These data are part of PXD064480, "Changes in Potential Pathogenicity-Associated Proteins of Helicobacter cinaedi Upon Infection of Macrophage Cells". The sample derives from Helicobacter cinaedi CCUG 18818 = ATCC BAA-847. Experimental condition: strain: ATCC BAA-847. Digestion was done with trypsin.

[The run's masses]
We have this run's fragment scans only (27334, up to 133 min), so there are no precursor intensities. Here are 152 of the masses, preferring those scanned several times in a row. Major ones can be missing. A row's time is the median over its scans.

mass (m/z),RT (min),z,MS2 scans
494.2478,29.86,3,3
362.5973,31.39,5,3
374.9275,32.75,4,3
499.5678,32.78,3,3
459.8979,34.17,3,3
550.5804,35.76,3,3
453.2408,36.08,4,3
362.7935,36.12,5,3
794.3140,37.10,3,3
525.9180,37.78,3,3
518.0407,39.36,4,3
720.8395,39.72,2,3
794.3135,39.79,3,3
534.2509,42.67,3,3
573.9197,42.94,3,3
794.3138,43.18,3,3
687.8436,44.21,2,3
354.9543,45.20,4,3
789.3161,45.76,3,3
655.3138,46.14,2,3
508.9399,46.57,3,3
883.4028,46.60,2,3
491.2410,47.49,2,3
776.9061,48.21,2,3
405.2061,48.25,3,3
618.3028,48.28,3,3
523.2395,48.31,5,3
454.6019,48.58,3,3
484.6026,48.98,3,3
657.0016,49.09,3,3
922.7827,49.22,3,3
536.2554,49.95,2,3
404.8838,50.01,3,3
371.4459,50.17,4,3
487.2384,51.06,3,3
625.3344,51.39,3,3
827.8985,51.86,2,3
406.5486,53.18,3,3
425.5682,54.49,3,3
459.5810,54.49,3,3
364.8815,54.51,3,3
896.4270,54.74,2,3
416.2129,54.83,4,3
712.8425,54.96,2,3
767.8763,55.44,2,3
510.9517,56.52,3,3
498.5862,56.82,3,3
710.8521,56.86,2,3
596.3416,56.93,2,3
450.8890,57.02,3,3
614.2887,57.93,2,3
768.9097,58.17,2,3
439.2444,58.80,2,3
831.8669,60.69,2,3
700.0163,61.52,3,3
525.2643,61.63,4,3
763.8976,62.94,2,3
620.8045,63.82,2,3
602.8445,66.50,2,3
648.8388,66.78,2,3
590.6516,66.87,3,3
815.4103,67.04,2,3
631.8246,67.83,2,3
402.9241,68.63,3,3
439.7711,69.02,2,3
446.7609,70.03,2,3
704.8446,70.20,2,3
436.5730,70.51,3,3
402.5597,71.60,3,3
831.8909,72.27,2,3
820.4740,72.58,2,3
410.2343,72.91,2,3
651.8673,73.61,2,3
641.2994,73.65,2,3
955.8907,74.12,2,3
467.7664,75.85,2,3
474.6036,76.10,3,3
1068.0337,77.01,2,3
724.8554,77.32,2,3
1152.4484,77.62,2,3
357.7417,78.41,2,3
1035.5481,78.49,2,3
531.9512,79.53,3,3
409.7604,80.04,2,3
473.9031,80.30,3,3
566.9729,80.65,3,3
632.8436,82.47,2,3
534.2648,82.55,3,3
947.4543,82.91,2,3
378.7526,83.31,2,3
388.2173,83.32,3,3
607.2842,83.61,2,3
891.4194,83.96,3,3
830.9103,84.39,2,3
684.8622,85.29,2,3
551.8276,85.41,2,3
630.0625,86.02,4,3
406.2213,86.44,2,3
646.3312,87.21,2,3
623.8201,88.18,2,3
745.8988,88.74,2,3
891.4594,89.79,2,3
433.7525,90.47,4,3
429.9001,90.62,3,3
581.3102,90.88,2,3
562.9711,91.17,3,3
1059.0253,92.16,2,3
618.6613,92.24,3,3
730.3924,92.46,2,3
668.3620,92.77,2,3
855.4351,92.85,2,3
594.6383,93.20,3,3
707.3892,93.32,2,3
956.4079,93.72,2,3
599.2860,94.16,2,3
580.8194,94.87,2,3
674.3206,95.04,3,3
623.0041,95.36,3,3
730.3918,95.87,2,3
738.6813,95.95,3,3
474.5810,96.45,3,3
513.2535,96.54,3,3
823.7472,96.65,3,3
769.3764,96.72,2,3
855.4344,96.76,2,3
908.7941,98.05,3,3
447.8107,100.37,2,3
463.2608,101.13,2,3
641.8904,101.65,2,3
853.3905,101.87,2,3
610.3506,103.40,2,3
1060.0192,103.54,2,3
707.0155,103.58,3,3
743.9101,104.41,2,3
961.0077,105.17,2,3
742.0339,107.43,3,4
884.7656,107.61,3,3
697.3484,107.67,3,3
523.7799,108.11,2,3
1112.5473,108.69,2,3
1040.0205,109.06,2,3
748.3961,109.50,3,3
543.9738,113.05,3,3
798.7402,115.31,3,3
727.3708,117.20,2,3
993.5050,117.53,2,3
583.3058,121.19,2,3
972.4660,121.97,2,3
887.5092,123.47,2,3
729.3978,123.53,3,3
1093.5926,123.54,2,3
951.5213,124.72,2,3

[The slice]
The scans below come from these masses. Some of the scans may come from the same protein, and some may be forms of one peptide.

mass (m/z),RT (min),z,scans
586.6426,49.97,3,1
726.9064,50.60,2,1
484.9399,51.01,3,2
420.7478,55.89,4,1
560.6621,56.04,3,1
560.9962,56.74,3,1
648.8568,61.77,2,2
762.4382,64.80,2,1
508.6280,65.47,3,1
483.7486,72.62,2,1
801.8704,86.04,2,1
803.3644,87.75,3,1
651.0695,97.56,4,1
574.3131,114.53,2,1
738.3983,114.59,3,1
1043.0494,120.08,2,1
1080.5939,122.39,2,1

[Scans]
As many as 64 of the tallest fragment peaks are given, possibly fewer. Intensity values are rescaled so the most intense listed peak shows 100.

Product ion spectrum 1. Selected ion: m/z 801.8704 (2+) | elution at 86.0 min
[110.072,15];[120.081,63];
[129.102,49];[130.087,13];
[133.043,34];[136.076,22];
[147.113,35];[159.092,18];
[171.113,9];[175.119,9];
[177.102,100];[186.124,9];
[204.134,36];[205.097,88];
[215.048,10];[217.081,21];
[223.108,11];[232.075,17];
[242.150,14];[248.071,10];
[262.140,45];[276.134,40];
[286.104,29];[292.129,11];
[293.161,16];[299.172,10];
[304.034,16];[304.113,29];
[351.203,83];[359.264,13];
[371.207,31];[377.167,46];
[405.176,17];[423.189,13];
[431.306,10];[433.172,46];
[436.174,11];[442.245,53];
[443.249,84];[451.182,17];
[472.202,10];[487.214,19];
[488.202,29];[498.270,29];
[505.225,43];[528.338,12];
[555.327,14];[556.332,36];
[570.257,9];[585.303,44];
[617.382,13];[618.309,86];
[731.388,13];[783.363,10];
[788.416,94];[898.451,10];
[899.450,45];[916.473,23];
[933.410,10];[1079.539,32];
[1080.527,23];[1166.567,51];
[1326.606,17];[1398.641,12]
Hits: unknown

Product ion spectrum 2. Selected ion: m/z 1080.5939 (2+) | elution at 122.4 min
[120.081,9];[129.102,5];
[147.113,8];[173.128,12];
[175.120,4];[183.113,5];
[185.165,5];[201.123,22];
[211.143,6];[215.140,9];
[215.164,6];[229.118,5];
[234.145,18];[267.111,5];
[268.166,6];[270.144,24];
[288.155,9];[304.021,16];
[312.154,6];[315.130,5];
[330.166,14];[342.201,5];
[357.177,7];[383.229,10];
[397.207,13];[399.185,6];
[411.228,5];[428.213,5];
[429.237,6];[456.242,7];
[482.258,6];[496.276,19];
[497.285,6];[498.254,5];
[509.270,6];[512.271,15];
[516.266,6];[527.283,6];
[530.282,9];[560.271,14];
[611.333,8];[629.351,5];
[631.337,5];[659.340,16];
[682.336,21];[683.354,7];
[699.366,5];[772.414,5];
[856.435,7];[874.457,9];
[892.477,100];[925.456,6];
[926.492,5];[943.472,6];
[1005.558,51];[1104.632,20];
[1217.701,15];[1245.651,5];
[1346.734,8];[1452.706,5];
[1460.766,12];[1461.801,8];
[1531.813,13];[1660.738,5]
Hits: {"SLSIEVANELVLPLGEYVSK": "high, 98%"}
From: Formate dehydrogenase-specific chaperone (HCBAA847_0621, A0AAI8MLN9)
Peak labels:
m/z 892.48: y8
m/z 1005.56: y9
m/z 270.14: b3-H2O
m/z 201.12: b2
m/z 682.34: y6
m/z 1104.63: y10
m/z 496.28: y4
m/z 234.15: y2
m/z 659.34: internal PLGEYV
m/z 1217.70: y11
m/z 512.27: b5-H2O
m/z 560.27: internal PLGEY
m/z 330.17: internal SIE
m/z 397.21: internal PLGE
m/z 173.13: a2
m/z 383.23: b4-H2O
m/z 874.46: y8-H2O
m/z 288.16: b3
m/z 530.28: b5
m/z 147.11: y1
m/z 611.33: b6-H2O
m/z 1461.80: b14-NH3
m/z 456.24: internal NELV
m/z 357.18: internal NEL
m/z 211.14: internal LP
m/z 925.46: b9-H2O
m/z 429.24: internal SIEV
m/z 943.47: b9
m/z 312.15: internal SIE-H2O
m/z 268.17: internal PLG
m/z 342.20: internal IEV
m/z 315.13: internal ANE
m/z 129.10: y1-H2O
m/z 229.12: internal EV
m/z 183.11: b2-H2O
m/z 629.35: b6
m/z 428.21: internal ANEL

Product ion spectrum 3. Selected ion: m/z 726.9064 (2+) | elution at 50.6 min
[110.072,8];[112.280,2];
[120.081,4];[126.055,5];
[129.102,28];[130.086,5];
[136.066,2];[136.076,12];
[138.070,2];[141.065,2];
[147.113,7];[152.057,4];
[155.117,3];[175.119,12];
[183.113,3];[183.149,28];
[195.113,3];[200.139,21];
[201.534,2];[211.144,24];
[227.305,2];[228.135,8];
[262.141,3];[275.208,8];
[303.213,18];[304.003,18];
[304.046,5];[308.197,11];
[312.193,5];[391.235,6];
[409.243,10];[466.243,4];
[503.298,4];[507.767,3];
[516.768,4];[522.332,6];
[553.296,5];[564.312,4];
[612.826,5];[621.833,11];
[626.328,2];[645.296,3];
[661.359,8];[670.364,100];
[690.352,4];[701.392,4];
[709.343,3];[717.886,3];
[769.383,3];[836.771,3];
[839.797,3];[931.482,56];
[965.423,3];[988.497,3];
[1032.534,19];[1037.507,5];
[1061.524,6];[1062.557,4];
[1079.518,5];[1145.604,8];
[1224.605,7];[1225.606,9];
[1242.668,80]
Hits: {"IPPLTPTTEAEKR": "high, 99%"}
From: Thioesterase family protein (HCCG_01054, A0ABN0BA66)
Peak labels:
m/z 670.36: y12^2
m/z 1242.67: y11
m/z 931.48: y8
m/z 183.15: a2
m/z 211.14: b2
m/z 1032.53: y9
m/z 303.21: y2
m/z 175.12: y1
m/z 308.20: b3
m/z 621.83: y11^2
m/z 409.24: internal PPLT
m/z 1145.60: y10
m/z 661.36: y12-H2O^2
m/z 522.33: b5
m/z 312.19: internal PLT
m/z 612.83: y11-H2O^2
m/z 516.77: y9^2
m/z 466.24: y8^2
m/z 503.30: y4
m/z 564.31: y10-H2O^2
m/z 195.11: internal PP
m/z 507.77: y9-H2O^2

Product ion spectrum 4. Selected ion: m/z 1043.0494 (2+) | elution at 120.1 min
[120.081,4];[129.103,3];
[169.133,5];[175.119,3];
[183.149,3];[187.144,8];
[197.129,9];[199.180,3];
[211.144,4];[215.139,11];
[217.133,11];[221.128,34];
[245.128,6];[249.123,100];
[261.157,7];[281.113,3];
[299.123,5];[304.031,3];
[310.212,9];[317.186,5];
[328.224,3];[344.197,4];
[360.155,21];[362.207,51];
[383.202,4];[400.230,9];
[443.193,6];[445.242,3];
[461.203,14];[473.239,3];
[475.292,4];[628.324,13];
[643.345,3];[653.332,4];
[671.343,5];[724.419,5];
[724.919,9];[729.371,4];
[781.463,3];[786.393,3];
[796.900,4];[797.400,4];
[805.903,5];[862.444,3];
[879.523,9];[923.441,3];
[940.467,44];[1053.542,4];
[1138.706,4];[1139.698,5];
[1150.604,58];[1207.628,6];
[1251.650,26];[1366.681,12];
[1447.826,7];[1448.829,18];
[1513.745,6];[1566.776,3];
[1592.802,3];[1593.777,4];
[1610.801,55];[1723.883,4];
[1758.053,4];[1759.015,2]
Hits: {"TFILPFDTPLPNTPMPQR": "high, 99%"}
From: Formate dehydrogenase-specific chaperone (HCBAA847_0621, A0AAI8MLN9)
Peak labels:
m/z 249.12: b2
m/z 1150.60: y10
m/z 1610.80: y14
m/z 362.21: b3
m/z 940.47: y8
m/z 221.13: a2
m/z 1251.65: y11
m/z 360.16: internal PFD
m/z 461.20: internal PFDT
m/z 628.32: y5
m/z 1366.68: y12
m/z 217.13: internal PF-CO
m/z 400.23: y3
m/z 245.13: internal PF
m/z 1513.75: y13
m/z 805.90: y14^2
m/z 671.34: internal PFDTPL
m/z 1593.78: y14-NH3
m/z 1723.88: y15
m/z 729.37: y6
m/z 797.40: y14-H2O^2 13C
m/z 120.08: F immonium
m/z 344.20: b3-H2O
m/z 211.14: internal LP
m/z 796.90: y14-H2O^2
m/z 475.29: b4
m/z 1053.54: y9
m/z 383.20: y3-NH3
m/z 183.15: internal LP-CO
m/z 175.12: y1
m/z 923.44: y8-NH3
m/z 862.44: y15^2
m/z 473.24: internal LPFD
m/z 1592.80: y14-H2O

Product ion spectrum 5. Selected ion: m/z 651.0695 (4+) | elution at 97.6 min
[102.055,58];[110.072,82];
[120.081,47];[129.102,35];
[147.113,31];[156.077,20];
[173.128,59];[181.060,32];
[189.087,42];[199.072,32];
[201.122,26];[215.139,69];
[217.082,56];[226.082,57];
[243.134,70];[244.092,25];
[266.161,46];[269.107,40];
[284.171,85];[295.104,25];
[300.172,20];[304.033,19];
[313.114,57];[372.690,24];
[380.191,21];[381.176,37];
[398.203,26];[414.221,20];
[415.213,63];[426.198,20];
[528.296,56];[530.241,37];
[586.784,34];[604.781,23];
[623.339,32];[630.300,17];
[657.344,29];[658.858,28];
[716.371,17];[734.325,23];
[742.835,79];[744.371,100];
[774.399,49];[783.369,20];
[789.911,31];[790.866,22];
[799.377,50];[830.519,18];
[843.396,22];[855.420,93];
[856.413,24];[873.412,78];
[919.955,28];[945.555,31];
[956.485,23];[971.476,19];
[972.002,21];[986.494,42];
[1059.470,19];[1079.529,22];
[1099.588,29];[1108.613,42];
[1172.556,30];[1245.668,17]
Hits: {"ENSLSESDKVHFELLESEIMHK": "high, 99%"}
From: Formate dehydrogenase-specific chaperone (HCBAA847_0621, A0AAI8MLN9)
Peak labels:
m/z 744.37: y6
m/z 284.17: y2
m/z 110.07: H immonium
m/z 742.84: b13-H2O^2
m/z 873.41: y7
m/z 415.21: y3
m/z 173.13: internal SL-CO
m/z 102.06: a1
m/z 226.08: b2-H2O
m/z 313.11: b3-H2O
m/z 528.30: y4
m/z 217.08: internal SE
m/z 799.38: b14-H2O^2
m/z 120.08: F immonium
m/z 266.16: y2-H2O
m/z 189.09: internal SE-CO
m/z 986.49: y8
m/z 269.11: internal MH
m/z 129.10: y1-H2O
m/z 199.07: internal SE-H2O
m/z 147.11: y1
m/z 657.34: y5
m/z 1099.59: y9
m/z 201.12: internal SL
m/z 244.09: b2
m/z 856.41: b15-NH3^2
m/z 372.69: y6^2
m/z 604.78: b11-H2O^2
m/z 1079.53: y18^2
m/z 426.20: b4-H2O
Probable second peptide in the scan: IEMFDAHYDAVRPIFK (3+), giving b2 243.13, y7 830.52, y8 945.56, y9 1108.61, y10 1245.67

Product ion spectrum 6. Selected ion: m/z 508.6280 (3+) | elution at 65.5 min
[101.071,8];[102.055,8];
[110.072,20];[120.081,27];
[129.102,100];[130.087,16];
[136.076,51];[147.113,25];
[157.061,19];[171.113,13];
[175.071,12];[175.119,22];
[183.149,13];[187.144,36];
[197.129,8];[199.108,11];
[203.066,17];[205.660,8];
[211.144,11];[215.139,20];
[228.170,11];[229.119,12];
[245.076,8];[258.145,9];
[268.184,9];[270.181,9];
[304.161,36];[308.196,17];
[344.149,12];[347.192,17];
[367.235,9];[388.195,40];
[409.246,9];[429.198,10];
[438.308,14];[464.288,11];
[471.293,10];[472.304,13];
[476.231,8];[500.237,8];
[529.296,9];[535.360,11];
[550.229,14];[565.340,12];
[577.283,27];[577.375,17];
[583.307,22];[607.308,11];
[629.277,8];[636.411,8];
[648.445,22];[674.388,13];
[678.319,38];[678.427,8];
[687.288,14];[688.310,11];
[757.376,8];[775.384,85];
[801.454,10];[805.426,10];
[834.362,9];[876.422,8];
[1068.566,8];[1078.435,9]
Hits: {"VKIPPLTPTTEAEK": "high, 99%"}
From: Thioesterase family protein (HCCG_01054, A0ABN0BA66)
Peak labels:
m/z 129.10: y1-H2O
m/z 775.38: y7
m/z 388.20: y7^2
m/z 577.28: y5
m/z 147.11: y1
m/z 583.31: y11-H2O^2
m/z 648.45: b6
m/z 308.20: internal IPP
m/z 347.19: y3
m/z 130.09: y1-NH3
m/z 438.31: b4
m/z 535.36: b5
m/z 211.14: b2-NH3
m/z 228.17: b2
m/z 429.20: internal PTTE
m/z 409.25: internal PPLT
m/z 268.18: b5^2
m/z 258.15: y2-H2O
m/z 757.38: y7-H2O
m/z 476.23: y4
m/z 102.06: E immonium
m/z 500.24: internal PTTEA
m/z 1068.57: y10-H2O
m/z 876.42: y8
m/z 629.28: internal PTTEAE

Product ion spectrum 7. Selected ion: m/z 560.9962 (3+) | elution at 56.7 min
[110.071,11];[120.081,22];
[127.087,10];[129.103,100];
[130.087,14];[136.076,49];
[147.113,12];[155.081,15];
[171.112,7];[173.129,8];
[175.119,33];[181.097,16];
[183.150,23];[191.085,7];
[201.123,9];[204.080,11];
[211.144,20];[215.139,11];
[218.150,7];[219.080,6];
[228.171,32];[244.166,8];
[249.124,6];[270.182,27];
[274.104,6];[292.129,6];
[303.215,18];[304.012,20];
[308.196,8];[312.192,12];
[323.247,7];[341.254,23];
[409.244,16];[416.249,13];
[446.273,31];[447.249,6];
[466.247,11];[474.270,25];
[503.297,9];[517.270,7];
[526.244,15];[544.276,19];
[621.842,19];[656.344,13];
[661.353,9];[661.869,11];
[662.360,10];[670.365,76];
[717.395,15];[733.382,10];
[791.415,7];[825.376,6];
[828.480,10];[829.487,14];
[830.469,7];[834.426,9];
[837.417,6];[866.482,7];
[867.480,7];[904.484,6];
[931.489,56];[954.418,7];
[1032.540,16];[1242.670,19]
Hits: {"VKIPPLTPTTEAEKR picked at isotope +1": "high, 99%"}
From: Thioesterase family protein (HCCG_01054, A0ABN0BA66)
Peak labels:
m/z 670.37: y12^2
m/z 931.49: y8
m/z 175.12: y1
m/z 228.17: b2
m/z 341.25: b3
m/z 211.14: b2-NH3
m/z 621.84: y11^2
m/z 1242.67: y11
m/z 303.22: y2
m/z 1032.54: y9
m/z 409.24: internal PPLT
m/z 312.19: internal PLT
m/z 466.25: y8^2
m/z 733.38: y6
m/z 661.35: y12-H2O^2
m/z 834.43: y7
m/z 503.30: y4
m/z 308.20: internal IPP
m/z 323.25: b3-H2O
m/z 447.25: y12^3

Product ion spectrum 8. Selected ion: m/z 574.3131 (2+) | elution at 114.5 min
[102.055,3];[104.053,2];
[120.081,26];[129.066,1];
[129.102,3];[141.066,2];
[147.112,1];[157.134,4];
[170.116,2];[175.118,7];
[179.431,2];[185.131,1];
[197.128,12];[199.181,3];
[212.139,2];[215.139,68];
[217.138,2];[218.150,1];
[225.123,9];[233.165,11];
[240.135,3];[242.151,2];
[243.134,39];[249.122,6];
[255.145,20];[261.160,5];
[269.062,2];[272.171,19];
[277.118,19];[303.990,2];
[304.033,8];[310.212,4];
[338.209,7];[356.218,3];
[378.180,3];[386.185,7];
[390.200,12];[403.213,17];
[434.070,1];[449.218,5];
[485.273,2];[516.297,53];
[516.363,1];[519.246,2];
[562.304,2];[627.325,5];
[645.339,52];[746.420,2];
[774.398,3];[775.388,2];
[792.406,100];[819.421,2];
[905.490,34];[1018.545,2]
Hits: {"ELIFEIMPR": "high, 99%"}
From: DUF493 domain-containing protein (HCBAA847_1988, A0AAI8QH04)
Peak labels:
m/z 792.41: y6
m/z 215.14: a2
m/z 516.30: y4
m/z 645.34: y5
m/z 243.13: b2
m/z 905.49: y7
m/z 120.08: F immonium
m/z 255.15: y2-NH3
m/z 272.17: y2
m/z 277.12: internal FE
m/z 403.21: y3
m/z 390.20: internal IFE
m/z 233.17: internal IF-CO
m/z 225.12: b2-H2O
m/z 175.12: y1
m/z 338.21: b3-H2O
m/z 386.19: y3-NH3
m/z 249.12: internal FE-CO
m/z 627.33: y5-H2O
m/z 261.16: internal IF
m/z 356.22: b3
m/z 774.40: y6-H2O
m/z 102.06: a1
m/z 485.27: b4-H2O
m/z 775.39: y6-NH3
m/z 104.05: M immonium

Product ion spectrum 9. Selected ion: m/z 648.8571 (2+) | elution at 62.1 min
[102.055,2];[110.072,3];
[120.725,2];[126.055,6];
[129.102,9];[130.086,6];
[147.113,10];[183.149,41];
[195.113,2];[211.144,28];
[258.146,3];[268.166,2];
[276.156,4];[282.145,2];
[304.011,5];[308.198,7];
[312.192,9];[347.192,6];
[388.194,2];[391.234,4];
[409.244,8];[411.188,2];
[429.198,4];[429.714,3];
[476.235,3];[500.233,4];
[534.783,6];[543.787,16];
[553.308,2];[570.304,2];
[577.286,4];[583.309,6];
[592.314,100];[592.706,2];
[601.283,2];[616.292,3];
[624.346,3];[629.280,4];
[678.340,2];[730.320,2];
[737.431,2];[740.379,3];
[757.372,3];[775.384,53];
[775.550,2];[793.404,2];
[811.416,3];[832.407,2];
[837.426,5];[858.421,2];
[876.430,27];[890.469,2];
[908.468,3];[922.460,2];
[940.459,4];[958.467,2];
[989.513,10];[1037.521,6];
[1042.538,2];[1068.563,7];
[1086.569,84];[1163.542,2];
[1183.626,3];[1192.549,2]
Compared with scan 3, this peptide measures about 156.10 Da lighter. The peaks in common include that scan's b2 and b3. Moved by the same mass, divided by the ion's charge: scan 3's y2 to 147.11 (y1 here), y4 to 347.19 (y3 here), y8 to 775.38 (y7 here), y8^2 to 388.19 (y7^2 here), y9 to 876.43 (y8 here).
Hits: {"IPPLTPTTEAEK": "high, 99%"}
From: Thioesterase family protein (HCCG_01054, A0ABN0BA66)
Peak labels:
m/z 592.31: y11^2
m/z 1086.57: y10
m/z 775.38: y7
m/z 183.15: a2
m/z 211.14: b2
m/z 876.43: y8
m/z 543.79: y10^2
m/z 147.11: y1
m/z 989.51: y9
m/z 129.10: y1-H2O
m/z 312.19: internal PLT
m/z 409.24: internal PPLT
m/z 1068.56: y10-H2O
m/z 308.20: b3
m/z 583.31: y11-H2O^2
m/z 347.19: y3
m/z 130.09: y1-NH3
m/z 534.78: y10-H2O^2
m/z 500.23: internal PTTEA
m/z 429.20: internal PTTE
m/z 629.28: internal PTTEAE
m/z 276.16: y2
m/z 577.29: y5
m/z 757.37: y7-H2O
m/z 476.24: y4
m/z 1183.63: y11
m/z 429.71: y8-H2O^2
m/z 258.15: y2-H2O
m/z 195.11: internal PP
m/z 858.42: y8-H2O
m/z 102.06: E immonium
m/z 388.19: y7^2

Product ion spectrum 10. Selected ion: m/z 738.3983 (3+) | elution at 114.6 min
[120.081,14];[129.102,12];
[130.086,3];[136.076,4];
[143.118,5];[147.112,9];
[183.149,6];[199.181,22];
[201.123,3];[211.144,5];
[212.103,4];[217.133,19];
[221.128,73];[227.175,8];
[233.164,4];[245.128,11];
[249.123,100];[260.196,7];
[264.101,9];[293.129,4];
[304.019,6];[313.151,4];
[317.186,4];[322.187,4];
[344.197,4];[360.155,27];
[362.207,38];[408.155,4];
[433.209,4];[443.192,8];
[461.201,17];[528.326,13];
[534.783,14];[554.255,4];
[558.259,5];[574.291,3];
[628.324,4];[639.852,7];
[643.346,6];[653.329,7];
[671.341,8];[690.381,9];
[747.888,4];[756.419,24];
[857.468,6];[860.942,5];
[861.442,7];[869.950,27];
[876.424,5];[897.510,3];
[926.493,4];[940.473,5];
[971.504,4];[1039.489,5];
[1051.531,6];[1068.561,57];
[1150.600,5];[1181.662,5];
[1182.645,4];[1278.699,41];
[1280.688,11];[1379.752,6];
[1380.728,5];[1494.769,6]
Relative to scan 4, this peptide measures about 128.09 Da heavier. The peaks in common include scan 4's b2 and b3. Shifted by that mass: scan 4's y3 to 528.33 (y4 here), y5 to 756.42 (y6 here), y6 to 857.47 (y7 here), y8 to 1068.56 (y9 here), y10 to 1278.70 (y11 here).
Hits: {"TFILPFDTPLPNTPMPQRK": "high, 99%"}
From: Formate dehydrogenase-specific chaperone (HCBAA847_0621, A0AAI8MLN9)
Peak labels:
m/z 249.12: b2
m/z 221.13: a2
m/z 1068.56: y9
m/z 1278.70: y11
m/z 362.21: b3
m/z 360.16: internal PFD
m/z 869.95: y15^2
m/z 756.42: y6
m/z 199.18: internal IL-CO
m/z 217.13: internal PF-CO
m/z 461.20: internal PFDT
m/z 120.08: F immonium
m/z 534.78: y9^2
m/z 528.33: y4
m/z 129.10: y1-H2O
m/z 245.13: internal PF
m/z 690.38: y12^2
m/z 147.11: y1
m/z 671.34: internal PFDTPL
m/z 227.18: internal IL
m/z 861.44: y15-NH3^2
m/z 639.85: y11^2
m/z 183.15: internal LP-CO
m/z 1494.77: y13
m/z 857.47: y7
m/z 1051.53: y9-NH3
m/z 1379.75: y12
m/z 558.26: internal PFDTP
m/z 860.94: y15-H2O^2
m/z 211.14: internal LP
m/z 313.15: internal PNT
m/z 747.89: y13^2
m/z 971.50: y8
m/z 212.10: internal PN
m/z 344.20: b3-H2O
m/z 926.49: y16^2
m/z 130.09: y1-NH3

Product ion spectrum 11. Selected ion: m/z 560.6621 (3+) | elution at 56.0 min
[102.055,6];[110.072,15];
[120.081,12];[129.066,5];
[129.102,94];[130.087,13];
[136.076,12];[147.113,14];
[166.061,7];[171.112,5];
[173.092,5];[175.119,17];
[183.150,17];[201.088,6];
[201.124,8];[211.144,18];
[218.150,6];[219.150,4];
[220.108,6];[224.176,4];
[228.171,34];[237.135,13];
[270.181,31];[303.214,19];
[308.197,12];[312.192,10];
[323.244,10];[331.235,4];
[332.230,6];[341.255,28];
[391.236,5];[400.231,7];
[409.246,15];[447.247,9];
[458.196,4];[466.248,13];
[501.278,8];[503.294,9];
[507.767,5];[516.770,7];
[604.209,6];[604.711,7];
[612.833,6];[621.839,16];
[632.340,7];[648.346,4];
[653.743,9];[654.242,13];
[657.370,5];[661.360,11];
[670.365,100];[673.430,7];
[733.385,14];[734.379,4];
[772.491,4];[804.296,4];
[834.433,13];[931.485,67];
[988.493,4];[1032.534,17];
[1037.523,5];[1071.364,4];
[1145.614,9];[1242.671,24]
Relative to scan 6, the neutral mass is about 156.10 Da heavier. The peaks in common include that scan's b2. Moved by the same mass: that scan's y1 to 303.21 (y2 here), y3 to 503.29 (y4 here), y4 to 632.34 (y5 here), y5 to 733.39 (y6 here), y7 to 931.49 (y8 here).
Hits: {"VKIPPLTPTTEAEKR": "high, 99%"}
From: Thioesterase family protein (HCCG_01054, A0ABN0BA66)
Peak labels:
m/z 670.37: y12^2
m/z 931.49: y8
m/z 228.17: b2
m/z 341.26: b3
m/z 1242.67: y11
m/z 303.21: y2
m/z 211.14: b2-NH3
m/z 175.12: y1
m/z 1032.53: y9
m/z 621.84: y11^2
m/z 409.25: internal PPLT
m/z 733.39: y6
m/z 466.25: y8^2
m/z 834.43: y7
m/z 308.20: internal IPP
m/z 661.36: y12-H2O^2
m/z 323.24: b3-H2O
m/z 312.19: internal PLT
m/z 1145.61: y10
m/z 503.29: y4
m/z 447.25: y12^3
m/z 632.34: y5
m/z 516.77: y9^2
m/z 201.09: internal EA
m/z 612.83: y11-H2O^2
m/z 102.06: E immonium
m/z 173.09: internal EA-CO
m/z 507.77: y9-H2O^2

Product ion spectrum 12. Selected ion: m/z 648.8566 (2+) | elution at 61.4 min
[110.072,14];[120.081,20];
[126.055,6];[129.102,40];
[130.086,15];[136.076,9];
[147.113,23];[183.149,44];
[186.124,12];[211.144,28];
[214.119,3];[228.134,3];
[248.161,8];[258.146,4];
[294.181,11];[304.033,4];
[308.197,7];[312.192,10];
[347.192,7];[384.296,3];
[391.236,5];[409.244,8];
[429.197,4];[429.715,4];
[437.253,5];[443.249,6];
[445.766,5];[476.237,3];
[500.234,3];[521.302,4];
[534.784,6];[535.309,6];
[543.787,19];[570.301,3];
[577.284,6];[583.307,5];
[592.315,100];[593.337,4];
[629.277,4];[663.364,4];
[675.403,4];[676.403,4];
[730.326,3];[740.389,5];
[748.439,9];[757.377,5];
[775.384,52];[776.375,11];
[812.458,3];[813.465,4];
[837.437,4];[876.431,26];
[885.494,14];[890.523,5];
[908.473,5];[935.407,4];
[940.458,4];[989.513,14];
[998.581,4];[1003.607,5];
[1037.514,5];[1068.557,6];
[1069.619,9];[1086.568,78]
The same precursor as scan 9. Recurring here: scan 9's y4, y5, y7, y8, y9, y10, y10^2 and y11^2.
Hits: {"IPPLTPTTEAEK": "high, 99%"}
From: Thioesterase family protein (HCCG_01054, A0ABN0BA66)
Peak labels:
m/z 592.32: y11^2
m/z 1086.57: y10
m/z 775.38: y7
m/z 183.15: a2
m/z 129.10: y1-H2O
m/z 211.14: b2
m/z 876.43: y8
m/z 147.11: y1
m/z 543.79: y10^2
m/z 130.09: y1-NH3
m/z 989.51: y9
m/z 294.18: internal PLT-H2O
m/z 312.19: internal PLT
m/z 409.24: internal PPLT
m/z 347.19: y3
m/z 308.20: b3
m/z 1068.56: y10-H2O
m/z 534.78: y10-H2O^2
m/z 577.28: y5
m/z 583.31: y11-H2O^2
m/z 757.38: y7-H2O
m/z 629.28: internal PTTEAE
m/z 429.72: y8-H2O^2
m/z 258.15: y2-H2O
m/z 429.20: internal PTTE
m/z 476.24: y4
m/z 500.23: internal PTTEA

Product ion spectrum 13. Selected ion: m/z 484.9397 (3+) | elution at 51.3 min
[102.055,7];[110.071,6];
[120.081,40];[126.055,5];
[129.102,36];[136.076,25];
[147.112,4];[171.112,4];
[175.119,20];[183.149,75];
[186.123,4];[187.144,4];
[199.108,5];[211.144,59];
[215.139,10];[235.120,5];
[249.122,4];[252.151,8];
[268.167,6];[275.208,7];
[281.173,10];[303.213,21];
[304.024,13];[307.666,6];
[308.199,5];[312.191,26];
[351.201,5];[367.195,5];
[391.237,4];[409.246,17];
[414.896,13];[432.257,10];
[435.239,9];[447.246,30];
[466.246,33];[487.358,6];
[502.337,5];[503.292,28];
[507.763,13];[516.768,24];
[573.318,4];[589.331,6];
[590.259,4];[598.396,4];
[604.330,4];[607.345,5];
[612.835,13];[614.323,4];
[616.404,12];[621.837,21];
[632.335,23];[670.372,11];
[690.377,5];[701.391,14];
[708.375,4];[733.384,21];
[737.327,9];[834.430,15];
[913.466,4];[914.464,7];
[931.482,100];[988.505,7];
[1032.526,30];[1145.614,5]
The same neutral mass as scan 3, at another charge. The peaks in common include scan 3's y2, y4, y8, y8^2, y9, y9^2, y10 and y11^2.
Hits: {"IPPLTPTTEAEKR": "high, 99%"}
From: Thioesterase family protein (HCCG_01054, A0ABN0BA66)
Peak labels:
m/z 931.48: y8
m/z 183.15: a2
m/z 211.14: b2
m/z 466.25: y8^2
m/z 1032.53: y9
m/z 447.25: y12^3
m/z 503.29: y4
m/z 312.19: internal PLT
m/z 516.77: y9^2
m/z 632.34: y5
m/z 621.84: y11^2
m/z 303.21: y2
m/z 733.38: y6
m/z 175.12: y1
m/z 409.25: internal PPLT
m/z 834.43: y7
m/z 612.84: y11-H2O^2
m/z 414.90: y11^3
m/z 507.76: y9-H2O^2
m/z 432.26: y3
m/z 215.14: internal LT
m/z 252.15: y4^2
m/z 914.46: y8-NH3
m/z 102.06: E immonium
m/z 307.67: y5-H2O^2
m/z 1145.61: y10
m/z 199.11: internal TP
m/z 607.35: internal PPLTPT
m/z 367.20: y6^2
m/z 308.20: b3
m/z 913.47: y8-H2O
m/z 614.32: y5-H2O
m/z 171.11: internal TP-CO
m/z 187.14: internal LT-CO
Probable second peptide in the scan: M[Oxidation]NKAEFVELVKK (3+), giving y1 147.11, y2 275.21, y4 487.36, b5 590.26, y5 616.40, b6 737.33

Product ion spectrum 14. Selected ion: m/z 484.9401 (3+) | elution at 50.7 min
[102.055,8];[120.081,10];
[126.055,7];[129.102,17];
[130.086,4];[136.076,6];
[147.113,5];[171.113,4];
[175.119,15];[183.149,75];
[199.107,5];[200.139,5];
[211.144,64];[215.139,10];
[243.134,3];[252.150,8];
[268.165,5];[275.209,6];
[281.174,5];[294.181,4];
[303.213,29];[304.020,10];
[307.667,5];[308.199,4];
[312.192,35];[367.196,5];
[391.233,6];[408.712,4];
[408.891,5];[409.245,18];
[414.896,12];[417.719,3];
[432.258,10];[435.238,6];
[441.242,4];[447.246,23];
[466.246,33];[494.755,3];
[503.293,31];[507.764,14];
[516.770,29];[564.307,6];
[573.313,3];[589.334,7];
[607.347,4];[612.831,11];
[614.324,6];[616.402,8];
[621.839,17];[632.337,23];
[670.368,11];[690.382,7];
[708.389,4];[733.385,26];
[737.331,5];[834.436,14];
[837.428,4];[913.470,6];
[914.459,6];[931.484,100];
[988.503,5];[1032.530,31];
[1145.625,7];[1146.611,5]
The same neutral mass as scan 3, at another charge and at about the same time. Recurring here: scan 3's y4, y8, y8^2, y9, y9^2, y10, y11^2 and y12^2.
Hits: {"IPPLTPTTEAEKR": "high, 99%"}
From: Thioesterase family protein (HCCG_01054, A0ABN0BA66)
Peak labels:
m/z 931.48: y8
m/z 183.15: a2
m/z 211.14: b2
m/z 312.19: internal PLT
m/z 466.25: y8^2
m/z 1032.53: y9
m/z 503.29: y4
m/z 303.21: y2
m/z 516.77: y9^2
m/z 733.39: y6
m/z 447.25: y12^3
m/z 632.34: y5
m/z 409.25: internal PPLT
m/z 621.84: y11^2
m/z 175.12: y1
m/z 507.76: y9-H2O^2
m/z 834.44: y7
m/z 414.90: y11^3
m/z 612.83: y11-H2O^2
m/z 670.37: y12^2
m/z 432.26: y3
m/z 215.14: internal LT
m/z 252.15: y4^2
m/z 102.06: E immonium
m/z 1145.63: y10
m/z 914.46: y8-NH3
m/z 913.47: y8-H2O
m/z 564.31: y10-H2O^2
m/z 614.32: y5-H2O
m/z 307.67: y5-H2O^2
m/z 367.20: y6^2
m/z 199.11: internal TP
m/z 607.35: internal PPLTPT
m/z 294.18: internal PLT-H2O
m/z 171.11: internal TP-CO
m/z 408.71: y7-H2O^2
m/z 308.20: b3
m/z 417.72: y7^2
m/z 573.31: y10^2

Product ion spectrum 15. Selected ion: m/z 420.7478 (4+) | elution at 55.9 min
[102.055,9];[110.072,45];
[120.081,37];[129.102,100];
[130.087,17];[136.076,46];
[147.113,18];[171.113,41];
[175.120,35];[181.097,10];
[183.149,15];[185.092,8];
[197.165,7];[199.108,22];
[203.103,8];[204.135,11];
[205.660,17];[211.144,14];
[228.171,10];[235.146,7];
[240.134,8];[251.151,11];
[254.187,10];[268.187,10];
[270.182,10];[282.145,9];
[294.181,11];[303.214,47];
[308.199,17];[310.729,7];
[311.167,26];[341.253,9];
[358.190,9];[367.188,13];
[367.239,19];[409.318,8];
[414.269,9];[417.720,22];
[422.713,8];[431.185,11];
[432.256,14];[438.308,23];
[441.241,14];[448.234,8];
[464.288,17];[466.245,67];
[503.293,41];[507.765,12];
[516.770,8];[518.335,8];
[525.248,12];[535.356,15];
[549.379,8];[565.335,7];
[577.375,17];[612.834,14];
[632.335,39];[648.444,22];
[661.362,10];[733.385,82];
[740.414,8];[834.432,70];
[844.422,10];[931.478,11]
The same neutral mass as scan 11, at another charge and at about the same time. The peaks in common include scan 11's y2, y4, y5, y6, y7, y8, y8^2 and y9^2.
Hits: {"VKIPPLTPTTEAEKR": "high, 98%"}
From: Thioesterase family protein (HCCG_01054, A0ABN0BA66)
Peak labels:
m/z 733.39: y6
m/z 834.43: y7
m/z 466.25: y8^2
m/z 303.21: y2
m/z 171.11: internal TP-CO
m/z 503.29: y4
m/z 632.34: y5
m/z 175.12: y1
m/z 311.17: y8^3
m/z 438.31: b4
m/z 417.72: y7^2
m/z 199.11: internal TP
m/z 648.44: b6
m/z 308.20: internal IPP
m/z 535.36: b5
m/z 211.14: b2-NH3
m/z 432.26: y3
m/z 612.83: y11-H2O^2
m/z 507.77: y9-H2O^2
m/z 931.48: y8
m/z 181.10: internal TP-H2O
m/z 228.17: b2
m/z 268.19: b5^2
m/z 661.36: y12-H2O^2
m/z 341.25: b3
m/z 358.19: y6-H2O^2
m/z 102.06: E immonium
m/z 516.77: y9^2
m/z 185.09: internal TT-H2O
m/z 203.10: internal TT
m/z 518.34: b5-NH3

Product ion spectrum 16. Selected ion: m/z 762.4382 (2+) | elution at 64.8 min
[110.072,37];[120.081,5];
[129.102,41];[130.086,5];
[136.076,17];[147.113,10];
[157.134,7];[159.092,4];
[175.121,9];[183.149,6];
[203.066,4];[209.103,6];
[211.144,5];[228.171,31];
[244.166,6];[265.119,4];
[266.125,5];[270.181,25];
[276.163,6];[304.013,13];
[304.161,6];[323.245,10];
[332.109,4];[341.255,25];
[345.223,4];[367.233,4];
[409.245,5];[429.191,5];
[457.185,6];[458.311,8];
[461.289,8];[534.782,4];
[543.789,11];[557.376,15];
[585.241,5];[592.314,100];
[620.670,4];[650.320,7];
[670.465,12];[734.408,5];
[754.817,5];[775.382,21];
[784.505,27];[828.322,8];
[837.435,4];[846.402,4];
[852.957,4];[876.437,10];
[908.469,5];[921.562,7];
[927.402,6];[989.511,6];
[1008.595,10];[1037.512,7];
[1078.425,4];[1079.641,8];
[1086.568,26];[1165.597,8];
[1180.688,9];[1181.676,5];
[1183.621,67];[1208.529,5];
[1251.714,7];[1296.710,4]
The same neutral mass as scan 6, in a different charge state. The peaks in common include that scan's b2, y1, y7 and y8.
Hits: {"VKIPPLTPTTEAEK": "high, 99%"}
From: Thioesterase family protein (HCCG_01054, A0ABN0BA66)
Peak labels:
m/z 592.31: y11^2
m/z 1183.62: y11
m/z 129.10: y1-H2O
m/z 228.17: b2
m/z 1086.57: y10
m/z 341.26: b3
m/z 775.38: y7
m/z 543.79: y10^2
m/z 323.25: b3-H2O
m/z 147.11: y1
m/z 876.44: y8
m/z 989.51: y9
m/z 211.14: b2-NH3
m/z 130.09: y1-NH3
m/z 409.25: internal PPLT
m/z 534.78: y10-H2O^2
m/z 1296.71: y12

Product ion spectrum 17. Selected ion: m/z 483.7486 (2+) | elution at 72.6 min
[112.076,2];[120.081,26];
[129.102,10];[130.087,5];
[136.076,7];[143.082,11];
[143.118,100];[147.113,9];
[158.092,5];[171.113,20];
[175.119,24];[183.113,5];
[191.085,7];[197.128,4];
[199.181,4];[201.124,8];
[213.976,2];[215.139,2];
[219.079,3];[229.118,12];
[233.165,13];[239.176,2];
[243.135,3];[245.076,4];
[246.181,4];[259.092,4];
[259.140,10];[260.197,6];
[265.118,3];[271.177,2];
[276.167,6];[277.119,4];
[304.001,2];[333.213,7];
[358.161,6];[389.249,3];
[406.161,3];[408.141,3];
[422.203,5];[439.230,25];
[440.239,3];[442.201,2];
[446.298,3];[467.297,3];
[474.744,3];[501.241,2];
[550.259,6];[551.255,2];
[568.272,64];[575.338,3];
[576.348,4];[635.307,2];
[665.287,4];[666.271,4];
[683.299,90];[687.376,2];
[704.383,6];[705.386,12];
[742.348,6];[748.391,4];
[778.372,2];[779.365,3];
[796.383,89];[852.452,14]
Hits: {"GILDEYTR": "high, 99%"}
From: Formate dehydrogenase-specific chaperone (HCBAA847_0621, A0AAI8MLN9)
Peak labels:
m/z 143.12: a2
m/z 683.30: y5
m/z 796.38: y6
m/z 568.27: y4
m/z 439.23: y3
m/z 175.12: y1
m/z 171.11: b2
m/z 229.12: internal LD
m/z 259.14: y2-NH3
m/z 201.12: internal LD-CO
m/z 136.08: Y immonium
m/z 550.26: y4-H2O
m/z 358.16: internal LDE
m/z 276.17: y2
m/z 422.20: y3-NH3
m/z 158.09: y1-NH3
m/z 245.08: internal DE
m/z 666.27: y5-NH3
m/z 665.29: y5-H2O
m/z 474.74: precursor-H2O^2
m/z 265.12: internal YT
m/z 408.14: internal DEY
m/z 778.37: y6-H2O
Probable second peptide in the scan: IFEEISVK (2+), giving y1 147.11, y2 246.18, y3 333.21, y4 446.30, y5 575.34, y6 704.38

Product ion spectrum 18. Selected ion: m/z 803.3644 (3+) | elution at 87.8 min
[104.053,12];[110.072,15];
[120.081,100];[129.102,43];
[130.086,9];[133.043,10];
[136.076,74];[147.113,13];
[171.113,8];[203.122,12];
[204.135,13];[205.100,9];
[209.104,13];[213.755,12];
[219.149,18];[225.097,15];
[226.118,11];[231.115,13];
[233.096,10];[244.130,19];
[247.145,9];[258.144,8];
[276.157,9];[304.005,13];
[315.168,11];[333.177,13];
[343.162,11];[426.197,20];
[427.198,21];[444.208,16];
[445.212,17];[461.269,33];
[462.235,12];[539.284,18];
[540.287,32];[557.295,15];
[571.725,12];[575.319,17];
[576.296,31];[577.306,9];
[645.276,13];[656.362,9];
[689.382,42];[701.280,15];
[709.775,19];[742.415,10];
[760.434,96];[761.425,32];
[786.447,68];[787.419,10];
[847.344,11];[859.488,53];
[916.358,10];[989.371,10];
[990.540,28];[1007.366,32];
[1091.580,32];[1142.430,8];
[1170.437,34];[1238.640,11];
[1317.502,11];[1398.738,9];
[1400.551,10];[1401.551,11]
Hits: {"FVTHC[Carbamidomethyl]N[Deamidated]SC[Carbamidomethyl]YFTMVAIDKEGK": "fairly high, 95%"}
From: Thioesterase family protein (HCCG_01054, A0ABN0BA66)
Peak labels:
m/z 120.08: F immonium
m/z 760.43: y7
m/z 136.08: Y immonium
m/z 859.49: y8
m/z 129.10: y1-H2O
m/z 689.38: y6
m/z 1170.44: b9
m/z 461.27: y4
m/z 1091.58: y10
m/z 1007.37: b8
m/z 576.30: y5
m/z 990.54: y9
m/z 244.13: internal DK
m/z 709.78: b11^2
m/z 219.15: a2
m/z 110.07: H immonium
m/z 231.12: internal MV
m/z 204.14: y2
m/z 147.11: y1
m/z 645.28: b5
m/z 333.18: y3
m/z 104.05: M immonium
m/z 203.12: internal MV-CO
m/z 847.34: b7
m/z 1238.64: y11
m/z 1317.50: b10
m/z 1401.55: b11-NH3
m/z 315.17: y3-H2O
m/z 233.10: internal TM
m/z 989.37: b8-H2O
m/z 1400.55: b11-H2O
m/z 742.42: y7-H2O
m/z 133.04: C(cam) immonium
m/z 247.15: b2
m/z 130.09: y1-NH3
m/z 205.10: internal TM-CO
m/z 258.14: internal KE
m/z 171.11: internal VA

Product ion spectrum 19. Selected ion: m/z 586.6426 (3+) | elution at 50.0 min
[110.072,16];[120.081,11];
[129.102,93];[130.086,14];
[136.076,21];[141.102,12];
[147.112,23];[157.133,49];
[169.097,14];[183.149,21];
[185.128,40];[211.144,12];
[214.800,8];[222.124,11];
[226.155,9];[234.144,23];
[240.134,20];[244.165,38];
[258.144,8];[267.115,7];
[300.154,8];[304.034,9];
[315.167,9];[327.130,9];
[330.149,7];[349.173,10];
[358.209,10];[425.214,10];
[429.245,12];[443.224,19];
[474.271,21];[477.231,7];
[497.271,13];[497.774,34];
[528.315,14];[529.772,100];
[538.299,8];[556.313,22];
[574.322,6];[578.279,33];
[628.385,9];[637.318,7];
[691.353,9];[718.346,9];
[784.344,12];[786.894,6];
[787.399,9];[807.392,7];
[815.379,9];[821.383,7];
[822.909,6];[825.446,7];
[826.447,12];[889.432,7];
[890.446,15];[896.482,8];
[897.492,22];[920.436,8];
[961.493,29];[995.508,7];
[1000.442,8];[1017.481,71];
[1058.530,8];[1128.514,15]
Hits: unidentified

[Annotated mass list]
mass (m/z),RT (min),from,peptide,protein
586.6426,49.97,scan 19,unknown,-
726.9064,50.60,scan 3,IPPLTPTTEAEKR,Thioesterase family protein (A0ABN0BA66)
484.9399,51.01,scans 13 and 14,IPPLTPTTEAEKR,Thioesterase family protein (A0ABN0BA66)
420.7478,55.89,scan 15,VKIPPLTPTTEAEKR,Thioesterase family protein (A0ABN0BA66)
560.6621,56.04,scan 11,VKIPPLTPTTEAEKR,Thioesterase family protein (A0ABN0BA66)
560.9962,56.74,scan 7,VKIPPLTPTTEAEKR picked at isotope +1,Thioesterase family protein (A0ABN0BA66)
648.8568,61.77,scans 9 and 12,IPPLTPTTEAEK,Thioesterase family protein (A0ABN0BA66)
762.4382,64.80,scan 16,VKIPPLTPTTEAEK,Thioesterase family protein (A0ABN0BA66)
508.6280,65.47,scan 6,VKIPPLTPTTEAEK,Thioesterase family protein (A0ABN0BA66)
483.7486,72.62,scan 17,GILDEYTR,Formate dehydrogenase-specific chaperone (A0AAI8MLN9)
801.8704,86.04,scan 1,unknown,-
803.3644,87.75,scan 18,FVTHC[Carbamidomethyl]N[Deamidated]SC[Carbamidomethyl]YFTMVAIDKEGK,Thioesterase family protein (A0ABN0BA66)
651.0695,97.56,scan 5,ENSLSESDKVHFELLESEIMHK,Formate dehydrogenase-specific chaperone (A0AAI8MLN9)
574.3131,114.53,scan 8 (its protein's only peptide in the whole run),ELIFEIMPR,DUF493 domain-containing protein (A0AAI8QH04) (rests on one peptide)
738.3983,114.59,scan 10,TFILPFDTPLPNTPMPQRK,Formate dehydrogenase-specific chaperone (A0AAI8MLN9)
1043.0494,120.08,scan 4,TFILPFDTPLPNTPMPQR,Formate dehydrogenase-specific chaperone (A0AAI8MLN9)
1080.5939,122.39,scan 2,SLSIEVANELVLPLGEYVSK,Formate dehydrogenase-specific chaperone (A0AAI8MLN9)

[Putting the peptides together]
- Scans 2, 4, 5, 10 and 17: 5 peptides of Formate dehydrogenase-specific chaperone (HCBAA847_0621, A0AAI8MLN9). These scans cover residues 45-66, 70-96 and 178-197 of its 226 residues.
- Scans 3, 6, 7, 9, 11, 12, 13, 14, 15, 16 and 18: 5 peptides of Thioesterase family protein (HCCG_01054, A0ABN0BA66). These scans cover residues 114-133 and 135-149 of its 167 residues.